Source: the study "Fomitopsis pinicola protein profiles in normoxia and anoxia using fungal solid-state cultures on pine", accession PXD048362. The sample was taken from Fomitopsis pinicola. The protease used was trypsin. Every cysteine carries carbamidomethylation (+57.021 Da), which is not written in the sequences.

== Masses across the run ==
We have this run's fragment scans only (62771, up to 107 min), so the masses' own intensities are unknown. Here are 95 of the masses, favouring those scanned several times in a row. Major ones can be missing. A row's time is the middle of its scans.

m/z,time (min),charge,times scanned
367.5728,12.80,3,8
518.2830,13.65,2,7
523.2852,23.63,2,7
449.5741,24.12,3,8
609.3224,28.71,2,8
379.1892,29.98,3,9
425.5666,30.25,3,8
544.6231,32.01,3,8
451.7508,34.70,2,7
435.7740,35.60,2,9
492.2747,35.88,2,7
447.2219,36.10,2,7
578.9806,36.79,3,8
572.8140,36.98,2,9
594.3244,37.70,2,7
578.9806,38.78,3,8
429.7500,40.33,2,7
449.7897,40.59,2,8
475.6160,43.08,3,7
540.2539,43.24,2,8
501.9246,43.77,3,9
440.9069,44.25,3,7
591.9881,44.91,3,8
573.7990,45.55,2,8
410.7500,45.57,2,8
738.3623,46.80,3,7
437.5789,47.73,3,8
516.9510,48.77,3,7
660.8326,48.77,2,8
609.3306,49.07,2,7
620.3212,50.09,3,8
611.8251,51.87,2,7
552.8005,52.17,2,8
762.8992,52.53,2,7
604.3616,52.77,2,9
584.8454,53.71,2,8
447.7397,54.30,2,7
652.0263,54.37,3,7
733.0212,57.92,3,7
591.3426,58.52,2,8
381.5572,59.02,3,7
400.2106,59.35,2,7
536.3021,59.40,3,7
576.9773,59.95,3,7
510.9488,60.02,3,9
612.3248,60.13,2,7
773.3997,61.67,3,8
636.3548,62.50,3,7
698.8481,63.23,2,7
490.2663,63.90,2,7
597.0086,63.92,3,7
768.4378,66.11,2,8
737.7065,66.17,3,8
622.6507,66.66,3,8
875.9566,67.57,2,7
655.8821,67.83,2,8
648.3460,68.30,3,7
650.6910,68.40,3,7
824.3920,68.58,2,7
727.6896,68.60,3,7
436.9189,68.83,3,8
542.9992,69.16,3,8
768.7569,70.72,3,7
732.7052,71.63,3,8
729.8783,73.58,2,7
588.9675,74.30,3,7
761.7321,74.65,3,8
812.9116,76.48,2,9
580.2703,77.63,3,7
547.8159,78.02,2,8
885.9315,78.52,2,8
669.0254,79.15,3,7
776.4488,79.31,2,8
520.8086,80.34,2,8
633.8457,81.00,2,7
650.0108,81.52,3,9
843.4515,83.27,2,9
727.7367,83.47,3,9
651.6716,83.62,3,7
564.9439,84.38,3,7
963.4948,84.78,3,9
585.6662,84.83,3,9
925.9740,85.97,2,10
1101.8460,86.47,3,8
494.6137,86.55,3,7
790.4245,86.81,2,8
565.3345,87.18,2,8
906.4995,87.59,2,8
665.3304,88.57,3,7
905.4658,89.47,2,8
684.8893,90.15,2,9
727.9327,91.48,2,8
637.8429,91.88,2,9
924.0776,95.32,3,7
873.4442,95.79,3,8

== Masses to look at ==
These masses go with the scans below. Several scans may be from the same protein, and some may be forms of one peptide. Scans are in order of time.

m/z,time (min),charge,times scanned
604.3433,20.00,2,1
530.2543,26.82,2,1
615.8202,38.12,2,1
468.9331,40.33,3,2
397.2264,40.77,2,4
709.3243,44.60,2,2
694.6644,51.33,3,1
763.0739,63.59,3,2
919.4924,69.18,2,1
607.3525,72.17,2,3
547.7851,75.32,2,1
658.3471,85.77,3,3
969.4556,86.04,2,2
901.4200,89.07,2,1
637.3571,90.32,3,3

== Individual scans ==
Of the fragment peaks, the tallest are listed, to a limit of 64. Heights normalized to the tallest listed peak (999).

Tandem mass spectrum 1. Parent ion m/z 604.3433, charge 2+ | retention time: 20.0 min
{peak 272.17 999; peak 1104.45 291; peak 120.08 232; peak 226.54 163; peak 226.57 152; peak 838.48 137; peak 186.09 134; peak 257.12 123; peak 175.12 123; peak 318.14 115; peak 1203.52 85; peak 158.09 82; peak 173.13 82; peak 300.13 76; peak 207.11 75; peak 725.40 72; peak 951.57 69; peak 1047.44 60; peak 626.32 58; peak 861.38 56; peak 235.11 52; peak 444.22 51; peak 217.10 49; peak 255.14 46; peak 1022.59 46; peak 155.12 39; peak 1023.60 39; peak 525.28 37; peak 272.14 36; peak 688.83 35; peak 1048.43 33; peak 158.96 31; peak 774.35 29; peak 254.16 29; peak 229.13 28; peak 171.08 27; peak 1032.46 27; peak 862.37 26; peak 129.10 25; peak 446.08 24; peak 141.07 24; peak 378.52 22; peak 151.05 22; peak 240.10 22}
Interpreted peaks:
525.28  y5
626.32  y6 +T
725.40  y7 +V
838.48  y8 +L
951.57  y9 +I
1022.59  y10 +A
186.09  b2 +NA
257.12  b3 +A
129.10  y1-H2O
240.10  b3-NH3
158.09  a2
229.13  a3
Interpretation: NAAILVTHSGPK
Posterior probability: 99%
Lower-ranked matches: none in contention

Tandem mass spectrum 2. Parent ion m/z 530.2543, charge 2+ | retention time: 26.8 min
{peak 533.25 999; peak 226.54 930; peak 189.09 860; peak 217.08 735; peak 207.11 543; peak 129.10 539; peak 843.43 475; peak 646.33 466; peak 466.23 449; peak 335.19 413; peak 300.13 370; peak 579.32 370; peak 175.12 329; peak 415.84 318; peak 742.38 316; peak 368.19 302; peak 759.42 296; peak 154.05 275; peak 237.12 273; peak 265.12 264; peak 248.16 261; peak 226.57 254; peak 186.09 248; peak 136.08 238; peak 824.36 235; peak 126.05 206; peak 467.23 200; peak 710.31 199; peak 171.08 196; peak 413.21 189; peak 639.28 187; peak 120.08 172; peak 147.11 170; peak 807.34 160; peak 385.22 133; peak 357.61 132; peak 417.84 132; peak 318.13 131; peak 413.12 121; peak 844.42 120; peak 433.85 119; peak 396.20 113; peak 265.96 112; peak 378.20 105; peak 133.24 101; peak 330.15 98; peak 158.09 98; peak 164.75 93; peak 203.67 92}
Interpreted peaks:
147.11  y1 +K
248.16  y2 +T
335.19  y3 +S
466.23  y4 +M
579.32  y5 +I
742.38  y6 +Y
843.43  y7 +T
217.08  b2 +SE
318.13  b3 +T
129.10  y1-H2O
413.21  y7-H2O++
189.09  a2
378.20  int(TYI)
136.08  immonium Y
Interpretation: SETYIMSTK
Posterior probability: 99%
Lower-ranked matches: none in contention
Probable co-eluting peptide: GGGQIIPTCR, charge 2, m/z 529.77; its peaks: y1 175.12, b4 300.13, y4 533.25, y5 646.33, y6 759.42

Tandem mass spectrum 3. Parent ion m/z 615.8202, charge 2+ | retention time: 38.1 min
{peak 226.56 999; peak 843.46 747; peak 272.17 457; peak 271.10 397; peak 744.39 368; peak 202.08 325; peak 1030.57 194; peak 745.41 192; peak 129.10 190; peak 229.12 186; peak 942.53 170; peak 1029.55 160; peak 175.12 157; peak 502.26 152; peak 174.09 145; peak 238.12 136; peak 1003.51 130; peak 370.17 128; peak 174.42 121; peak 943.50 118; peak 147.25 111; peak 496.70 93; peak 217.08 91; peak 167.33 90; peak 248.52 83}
Interpreted peaks:
175.12  y1 +R
272.17  y2 +P
502.26  y4 +TE
744.39  y6 +EL
843.46  y7 +V
942.53  y8 +V
1029.55  y9 +S
202.08  b2 +NS
271.10  b3-H2O
370.17  b4-H2O
174.09  a2
229.12  int(VE)
Interpretation: NSSVVELTEPR
Posterior probability: 99%
Lower-ranked matches: none in contention

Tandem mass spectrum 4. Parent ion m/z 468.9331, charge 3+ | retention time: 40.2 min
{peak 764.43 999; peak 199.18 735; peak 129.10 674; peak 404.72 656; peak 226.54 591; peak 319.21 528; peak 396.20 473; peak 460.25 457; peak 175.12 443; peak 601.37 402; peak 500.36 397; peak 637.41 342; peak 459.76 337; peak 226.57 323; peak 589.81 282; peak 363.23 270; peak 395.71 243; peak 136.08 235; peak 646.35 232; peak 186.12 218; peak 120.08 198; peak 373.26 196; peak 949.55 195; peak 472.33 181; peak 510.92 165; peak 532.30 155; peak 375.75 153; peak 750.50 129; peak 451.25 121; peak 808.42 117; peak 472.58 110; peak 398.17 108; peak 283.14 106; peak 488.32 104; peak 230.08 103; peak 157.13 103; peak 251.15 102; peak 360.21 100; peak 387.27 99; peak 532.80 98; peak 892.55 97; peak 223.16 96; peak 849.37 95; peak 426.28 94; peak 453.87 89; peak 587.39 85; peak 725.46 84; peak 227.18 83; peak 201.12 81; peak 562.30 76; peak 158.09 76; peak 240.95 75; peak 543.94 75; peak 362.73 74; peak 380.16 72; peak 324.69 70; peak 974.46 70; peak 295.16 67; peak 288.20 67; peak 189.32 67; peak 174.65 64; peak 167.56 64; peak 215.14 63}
Interpreted peaks:
175.12  y1 +R
373.26  y3 +VV
472.33  y4 +V
601.37  y5 +E
764.43  y6 +Y
949.55  y8 +GK
532.30  y9++ +N
589.81  y10++ +D
646.35  y11++ +L
227.18  b2 +LL
158.09  y1-NH3
199.18  a2
136.08  immonium Y
Interpretation: LLDNGKYEVVVR
Posterior probability: 99%
Lower-ranked matches: none in contention

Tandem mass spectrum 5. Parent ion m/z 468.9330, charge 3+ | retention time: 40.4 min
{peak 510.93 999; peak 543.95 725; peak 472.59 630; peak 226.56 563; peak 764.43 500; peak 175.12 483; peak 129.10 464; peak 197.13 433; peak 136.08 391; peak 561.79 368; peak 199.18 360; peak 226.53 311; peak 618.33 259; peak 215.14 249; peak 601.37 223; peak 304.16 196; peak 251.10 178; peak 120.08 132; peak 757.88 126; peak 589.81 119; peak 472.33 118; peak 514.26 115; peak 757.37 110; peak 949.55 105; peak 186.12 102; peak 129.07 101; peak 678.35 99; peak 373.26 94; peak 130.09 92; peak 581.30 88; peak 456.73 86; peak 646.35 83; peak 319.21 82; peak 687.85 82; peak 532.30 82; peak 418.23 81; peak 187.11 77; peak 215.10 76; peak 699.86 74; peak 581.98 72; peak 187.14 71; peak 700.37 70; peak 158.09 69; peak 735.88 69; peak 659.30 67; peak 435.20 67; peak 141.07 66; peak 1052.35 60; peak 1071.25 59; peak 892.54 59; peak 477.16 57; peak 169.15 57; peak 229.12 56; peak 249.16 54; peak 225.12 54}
Same precursor as scan 4 and at about the same time. The peaks in common include that scan's y3, y4, y5, y6, y8, y9++, y10++ and y11++.
Interpreted peaks:
175.12  y1 +R
373.26  y3 +VV
472.33  y4 +V
601.37  y5 +E
764.43  y6 +Y
892.54  y7 +K
949.55  y8 +G
532.30  y9++ +N
589.81  y10++ +D
646.35  y11++ +L
158.09  y1-NH3
581.30  y10-NH3++
199.18  a2
136.08  immonium Y
Interpretation: LLDNGKYEVVVR
Posterior probability: 99%
Lower-ranked matches: none in contention

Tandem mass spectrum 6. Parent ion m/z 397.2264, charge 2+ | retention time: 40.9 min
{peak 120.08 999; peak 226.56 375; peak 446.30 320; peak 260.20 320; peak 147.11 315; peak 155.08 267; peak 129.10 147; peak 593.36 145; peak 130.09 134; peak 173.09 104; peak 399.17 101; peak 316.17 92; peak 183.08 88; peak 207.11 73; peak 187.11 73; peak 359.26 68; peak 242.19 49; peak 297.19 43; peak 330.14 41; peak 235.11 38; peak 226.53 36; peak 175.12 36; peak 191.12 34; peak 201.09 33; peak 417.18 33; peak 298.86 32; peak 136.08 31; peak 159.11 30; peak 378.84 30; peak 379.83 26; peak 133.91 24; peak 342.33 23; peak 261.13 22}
Interpreted peaks:
147.11  y1 +K
260.20  y2 +L
359.26  y3 +V
446.30  y4 +S
593.36  y5 +F
297.19  y5++
201.09  b2 +EA
129.10  y1-H2O
130.09  y1-NH3
242.19  y2-H2O
183.08  b2-H2O
330.14  b3-H2O
417.18  b4-H2O
173.09  a2
159.11  int(SV-CO)
187.11  int(SV)
207.11  int(FS-CO)
235.11  int(FS)
120.08  immonium F
Interpretation: EAFSVLK
Posterior probability: 99%
Lower-ranked matches: none in contention

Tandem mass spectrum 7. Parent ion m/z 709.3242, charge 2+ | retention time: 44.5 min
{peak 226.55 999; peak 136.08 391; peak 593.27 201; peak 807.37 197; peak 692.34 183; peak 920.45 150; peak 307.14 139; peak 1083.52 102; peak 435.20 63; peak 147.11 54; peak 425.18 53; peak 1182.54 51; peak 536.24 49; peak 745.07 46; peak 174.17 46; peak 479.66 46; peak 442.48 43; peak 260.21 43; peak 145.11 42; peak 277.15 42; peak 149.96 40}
Interpreted peaks:
147.11  y1 +K
435.20  y3 +CQ
593.27  y5 +GT
692.34  y6 +V
807.37  y7 +D
920.45  y8 +L
1083.52  y9 +Y
136.08  immonium Y
Interpretation: GGGYYLDVGTCQK
Posterior probability: 99%
Lower-ranked matches: none in contention

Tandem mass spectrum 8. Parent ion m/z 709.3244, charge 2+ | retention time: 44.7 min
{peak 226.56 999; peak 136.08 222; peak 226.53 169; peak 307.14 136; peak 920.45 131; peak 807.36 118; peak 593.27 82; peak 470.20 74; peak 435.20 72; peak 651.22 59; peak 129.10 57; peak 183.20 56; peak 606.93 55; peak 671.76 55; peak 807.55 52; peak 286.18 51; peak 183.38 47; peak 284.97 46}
The same precursor as scan 7 and at about the same time. Recurring here: scan 7's y3, y5, y7 and y8.
Interpreted peaks:
435.20  y3 +CQK
593.27  y5 +GT
807.36  y7 +DV
920.45  y8 +L
129.10  y1-H2O
136.08  immonium Y
Interpretation: GGGYYLDVGTCQK
Posterior probability: 90%
Lower-ranked matches: none in contention

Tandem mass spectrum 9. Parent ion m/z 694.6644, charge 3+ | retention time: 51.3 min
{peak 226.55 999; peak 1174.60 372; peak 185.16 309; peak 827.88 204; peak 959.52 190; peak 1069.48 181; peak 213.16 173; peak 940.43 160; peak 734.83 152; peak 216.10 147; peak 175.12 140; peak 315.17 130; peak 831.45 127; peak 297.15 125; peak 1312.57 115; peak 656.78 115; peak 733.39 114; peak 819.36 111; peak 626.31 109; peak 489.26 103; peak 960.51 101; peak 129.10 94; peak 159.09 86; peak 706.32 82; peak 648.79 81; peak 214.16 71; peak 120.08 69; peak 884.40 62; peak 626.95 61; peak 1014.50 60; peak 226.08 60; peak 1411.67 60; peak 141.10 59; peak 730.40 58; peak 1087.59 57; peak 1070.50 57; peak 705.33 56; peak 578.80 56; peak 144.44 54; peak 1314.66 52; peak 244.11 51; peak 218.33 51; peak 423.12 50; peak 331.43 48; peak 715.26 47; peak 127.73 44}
Interpreted peaks:
175.12  y1 +R
489.26  y4 +GAW
626.31  y5 +H
940.43  y8 +GEQ
1069.48  y9 +E
1312.57  y11 +NE
656.78  y11++
706.32  y12++ +V
734.83  y13++ +G
827.88  y14++ +W
315.17  b3 +VSQ
819.36  y14-NH3++
297.15  b3-H2O
159.09  immonium W
Interpretation: VSQIWGVNEEGEQHGAWR
Posterior probability: 99%
Lower-ranked matches: none in contention

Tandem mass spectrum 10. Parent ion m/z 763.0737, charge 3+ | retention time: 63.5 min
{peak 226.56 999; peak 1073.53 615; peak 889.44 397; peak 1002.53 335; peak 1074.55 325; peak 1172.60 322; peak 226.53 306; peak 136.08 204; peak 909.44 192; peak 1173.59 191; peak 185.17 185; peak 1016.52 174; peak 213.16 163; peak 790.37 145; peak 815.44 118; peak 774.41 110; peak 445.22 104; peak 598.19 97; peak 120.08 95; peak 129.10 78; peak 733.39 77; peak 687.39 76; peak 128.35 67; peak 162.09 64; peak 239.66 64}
Interpreted peaks:
687.39  y7
774.41  y8 +S
1016.52  y11 +GGQ
1073.53  y12 +G
1172.60  y13 +V
790.37  b8
889.44  b9 +V
445.22  b9++
1002.53  b10 +L
185.17  int(VL-CO)
213.16  int(VL)
120.08  immonium F
Interpretation: SFSKGDPAVLIVGGGQSGLEAAAR
Posterior probability: 90%
Lower-ranked matches: none in contention

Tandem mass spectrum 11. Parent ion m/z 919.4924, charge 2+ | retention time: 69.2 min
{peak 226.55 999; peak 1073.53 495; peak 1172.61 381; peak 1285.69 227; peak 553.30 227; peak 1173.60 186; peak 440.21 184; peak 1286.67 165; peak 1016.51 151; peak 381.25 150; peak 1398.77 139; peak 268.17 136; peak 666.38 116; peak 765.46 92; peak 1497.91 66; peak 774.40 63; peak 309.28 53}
Relative to scan 10, this peptide measures about 449.23 Da lighter. Recurring here: that scan's y11, y12 and y13. Shifted by that mass: scan 10's b9 to 440.21 (b5 here), b10 to 553.30 (b6 here).
Interpreted peaks:
1016.51  y11
1073.53  y12 +G
1172.61  y13 +V
1285.69  y14 +I
1398.77  y15 +L
440.21  b5
553.30  b6 +L
666.38  b7 +I
268.17  int(PAV)
381.25  int(PAVL)
Interpretation: GDPAVLIVGGGQSGLEAAAR
Posterior probability: 90%
Lower-ranked matches: none in contention

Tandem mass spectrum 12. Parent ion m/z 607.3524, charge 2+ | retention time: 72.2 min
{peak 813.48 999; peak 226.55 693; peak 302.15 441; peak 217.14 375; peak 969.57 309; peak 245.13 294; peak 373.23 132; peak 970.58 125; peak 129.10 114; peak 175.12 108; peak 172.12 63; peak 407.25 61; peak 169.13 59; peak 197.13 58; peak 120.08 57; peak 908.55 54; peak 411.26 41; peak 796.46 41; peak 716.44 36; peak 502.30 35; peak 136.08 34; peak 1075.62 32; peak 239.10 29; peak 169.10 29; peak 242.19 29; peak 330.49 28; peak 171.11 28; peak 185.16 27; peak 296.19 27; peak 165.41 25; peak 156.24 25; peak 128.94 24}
Interpreted peaks:
175.12  y1 +R
502.30  y4 +VVE
813.48  y7 +PTL
407.25  y7++
969.57  y9 +GV
245.13  b2 +ML
302.15  b3 +G
796.46  y7-NH3
217.14  a2
169.13  int(VP-CO)
171.11  int(LG)
197.13  int(VP)
411.26  int(VPTL)
Interpretation: MLGVPTLVVER
Posterior probability: 99%
Lower-ranked matches: none in contention

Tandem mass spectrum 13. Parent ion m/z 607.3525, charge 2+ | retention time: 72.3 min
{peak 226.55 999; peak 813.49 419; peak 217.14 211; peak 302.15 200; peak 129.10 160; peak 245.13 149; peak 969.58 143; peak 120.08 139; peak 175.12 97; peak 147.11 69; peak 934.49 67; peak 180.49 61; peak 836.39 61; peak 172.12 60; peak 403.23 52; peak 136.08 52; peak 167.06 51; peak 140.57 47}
The same precursor as scan 12 and at about the same time. The peaks in common include scan 12's b2, b3, y1, y7 and y9.
Interpreted peaks:
175.12  y1 +R
403.23  y3 +VE
813.49  y7
969.58  y9 +GV
245.13  b2 +ML
302.15  b3 +G
217.14  a2
Interpretation: MLGVPTLVVER
Posterior probability: 99%
Lower-ranked matches: none in contention

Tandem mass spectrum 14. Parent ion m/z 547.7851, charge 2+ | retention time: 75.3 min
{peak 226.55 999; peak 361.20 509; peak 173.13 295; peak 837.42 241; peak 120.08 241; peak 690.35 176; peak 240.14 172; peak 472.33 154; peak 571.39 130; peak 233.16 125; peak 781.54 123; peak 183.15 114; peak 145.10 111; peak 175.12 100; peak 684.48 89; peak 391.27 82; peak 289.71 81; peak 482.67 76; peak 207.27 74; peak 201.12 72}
Interpreted peaks:
175.12  y1 +R
361.20  y2 +W
690.35  y5 +LTD
837.42  y6 +F
240.14  b3-H2O
120.08  immonium F
Interpretation: GSIFLTDWR
Posterior probability: 99%
Lower-ranked matches: none in contention

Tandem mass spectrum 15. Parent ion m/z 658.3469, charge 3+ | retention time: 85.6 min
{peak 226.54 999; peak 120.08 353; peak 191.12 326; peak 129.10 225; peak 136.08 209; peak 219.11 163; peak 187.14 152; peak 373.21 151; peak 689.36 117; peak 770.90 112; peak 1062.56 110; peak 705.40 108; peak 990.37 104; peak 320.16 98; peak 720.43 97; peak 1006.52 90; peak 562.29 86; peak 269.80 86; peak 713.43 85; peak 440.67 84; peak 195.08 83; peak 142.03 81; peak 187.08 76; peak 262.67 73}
Interpreted peaks:
373.21  y3 +PEK
705.40  y6 +KGF
1062.56  y9 +DEL
689.36  y12++ +TTL
770.90  y13++ +Y
219.11  b2 +AF
320.16  b3 +T
129.10  y1-H2O
191.12  a2
120.08  immonium F
136.08  immonium Y
Interpretation: AFTLYTTLDELKGFPEK
Posterior probability: 90%
Lower-ranked matches: none in contention

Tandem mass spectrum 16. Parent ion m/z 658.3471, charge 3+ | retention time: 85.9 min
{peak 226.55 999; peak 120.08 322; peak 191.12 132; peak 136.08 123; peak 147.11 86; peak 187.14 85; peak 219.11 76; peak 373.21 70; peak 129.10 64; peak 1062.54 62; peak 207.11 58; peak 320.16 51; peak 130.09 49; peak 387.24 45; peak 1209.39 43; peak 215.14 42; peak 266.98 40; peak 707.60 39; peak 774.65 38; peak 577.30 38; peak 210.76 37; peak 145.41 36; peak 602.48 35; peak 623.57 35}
The same precursor as scan 15 and at about the same time. Shared peaks include that scan's b2, b3, y3 and y9.
Interpreted peaks:
147.11  y1 +K
373.21  y3 +PE
577.30  y5 +GF
1062.54  y9
219.11  b2 +AF
320.16  b3 +T
129.10  y1-H2O
130.09  y1-NH3
191.12  a2
120.08  immonium F
136.08  immonium Y
Interpretation: AFTLYTTLDELKGFPEK
Posterior probability: 90%
Lower-ranked matches: none in contention

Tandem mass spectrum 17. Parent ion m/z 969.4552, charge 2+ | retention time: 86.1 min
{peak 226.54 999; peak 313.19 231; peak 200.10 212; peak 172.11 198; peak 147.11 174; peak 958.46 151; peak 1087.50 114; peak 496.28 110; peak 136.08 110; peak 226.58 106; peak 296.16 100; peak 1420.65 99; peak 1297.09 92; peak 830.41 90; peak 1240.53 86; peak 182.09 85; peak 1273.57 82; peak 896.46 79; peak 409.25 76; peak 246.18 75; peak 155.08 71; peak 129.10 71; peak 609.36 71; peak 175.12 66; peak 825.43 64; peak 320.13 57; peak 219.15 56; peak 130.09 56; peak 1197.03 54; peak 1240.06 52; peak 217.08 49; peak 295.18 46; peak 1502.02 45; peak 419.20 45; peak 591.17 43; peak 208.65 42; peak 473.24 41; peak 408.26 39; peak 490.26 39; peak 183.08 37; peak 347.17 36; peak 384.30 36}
Interpreted peaks:
175.12  y1 +R
347.17  y3 +GD
830.41  y8
958.46  y10 +GA
1087.50  y11 +E
1273.57  y12 +W
1420.65  y13 +F
419.20  b4
219.15  a2
Interpretation: VFGDVFWEGAGPTEVGDR
Posterior probability: 90%
Lower-ranked matches: none in contention

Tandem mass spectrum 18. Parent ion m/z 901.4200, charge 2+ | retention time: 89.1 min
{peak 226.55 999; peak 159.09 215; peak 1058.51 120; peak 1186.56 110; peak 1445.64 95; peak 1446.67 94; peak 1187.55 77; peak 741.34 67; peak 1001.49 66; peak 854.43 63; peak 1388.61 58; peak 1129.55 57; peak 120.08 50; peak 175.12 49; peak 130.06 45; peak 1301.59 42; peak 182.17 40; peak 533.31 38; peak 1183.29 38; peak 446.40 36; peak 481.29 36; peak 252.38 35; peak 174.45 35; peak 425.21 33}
Interpreted peaks:
175.12  y1 +R
741.34  y6
854.43  y7 +L
1001.49  y8 +F
1058.51  y9 +G
1129.55  y10 +A
1186.56  y11 +G
1301.59  y12 +D
1388.61  y13 +S
1445.64  y14 +G
120.08  immonium F
159.09  immonium W
Interpretation: LGWGSDGAGFLYNAMSR
Posterior probability: 99%
Lower-ranked matches: none in contention

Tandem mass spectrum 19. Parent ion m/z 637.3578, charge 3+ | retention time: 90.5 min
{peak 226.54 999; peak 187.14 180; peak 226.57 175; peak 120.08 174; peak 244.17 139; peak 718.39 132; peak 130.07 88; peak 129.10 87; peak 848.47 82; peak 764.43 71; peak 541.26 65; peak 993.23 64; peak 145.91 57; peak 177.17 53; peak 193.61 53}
Interpreted peaks:
244.17  y2 +PK
718.39  y8
848.47  y17++
764.43  b7
129.10  y1-H2O
187.14  a2
120.08  immonium F
Interpretation: TLVVDHVIMALGFGGGVPK
Posterior probability: 60%
Lower-ranked matches: something else [40%]

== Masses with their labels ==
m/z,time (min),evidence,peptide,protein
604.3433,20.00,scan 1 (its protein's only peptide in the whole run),NAAILVTHSGPK,Uncharacterized protein (S8FV05) (rests on one peptide)
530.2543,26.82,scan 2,SETYIMSTK,FAD/NAD-binding domain-containing protein (S8DSZ9)
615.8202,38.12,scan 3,NSSVVELTEPR,Uncharacterized protein (S8FK28)
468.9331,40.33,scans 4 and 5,LLDNGKYEVVVR,FAD/NAD-binding domain-containing protein (S8DSZ9)
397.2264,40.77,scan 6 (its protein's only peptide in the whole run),EAFSVLK,Acetohydroxy-acid reductoisomerase (A0A165T2U1) (rests on one peptide)
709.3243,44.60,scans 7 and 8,GGGYYLDVGTCQK,FAD/NAD-binding domain-containing protein (S8DSZ9)
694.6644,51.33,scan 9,VSQIWGVNEEGEQHGAWR,FAD/NAD-binding domain-containing protein (S8DSZ9)
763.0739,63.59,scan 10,SFSKGDPAVLIVGGGQSGLEAAAR,FAD/NAD-binding domain-containing protein (S8DSZ9)
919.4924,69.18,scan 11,GDPAVLIVGGGQSGLEAAAR,FAD/NAD-binding domain-containing protein (S8DSZ9)
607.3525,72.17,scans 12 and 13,MLGVPTLVVER,FAD/NAD-binding domain-containing protein (S8DSZ9)
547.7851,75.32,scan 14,GSIFLTDWR,Uncharacterized protein (S8FK28)
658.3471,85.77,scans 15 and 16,AFTLYTTLDELKGFPEK,FAD/NAD-binding domain-containing protein (S8DSZ9)
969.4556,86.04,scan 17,VFGDVFWEGAGPTEVGDR,FAD/NAD-binding domain-containing protein (S8DSZ9)
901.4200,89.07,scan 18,LGWGSDGAGFLYNAMSR,FAD/NAD-binding domain-containing protein (S8DSZ9)
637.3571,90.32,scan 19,TLVVDHVIMALGFGGGVPK (uncertain),"FAD/NAD-binding domain-containing protein (S8DSZ9), if the peptide is right"

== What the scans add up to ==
- Scans 2, 4, 5, 7, 8, 9, 10, 11, 12, 13, 15, 16, 17 and 18: 10 peptides of FAD/NAD-binding domain-containing protein (FOMPIDRAFT_129535, S8DSZ9, Fomitopsis schrenkii). These scans cover residues 156-172, 195-218, 221-231, 301-312, 398-406, 412-429, 468-497 and 557-574 of its 616 residues. Scan 19 may belong here too.
- Scans 3 and 14: 2 peptides of Uncharacterized protein (FOMPIDRAFT_1029582, S8FK28, Fomitopsis schrenkii). These scans cover residues 200-208 and 221-231 of its 370 residues.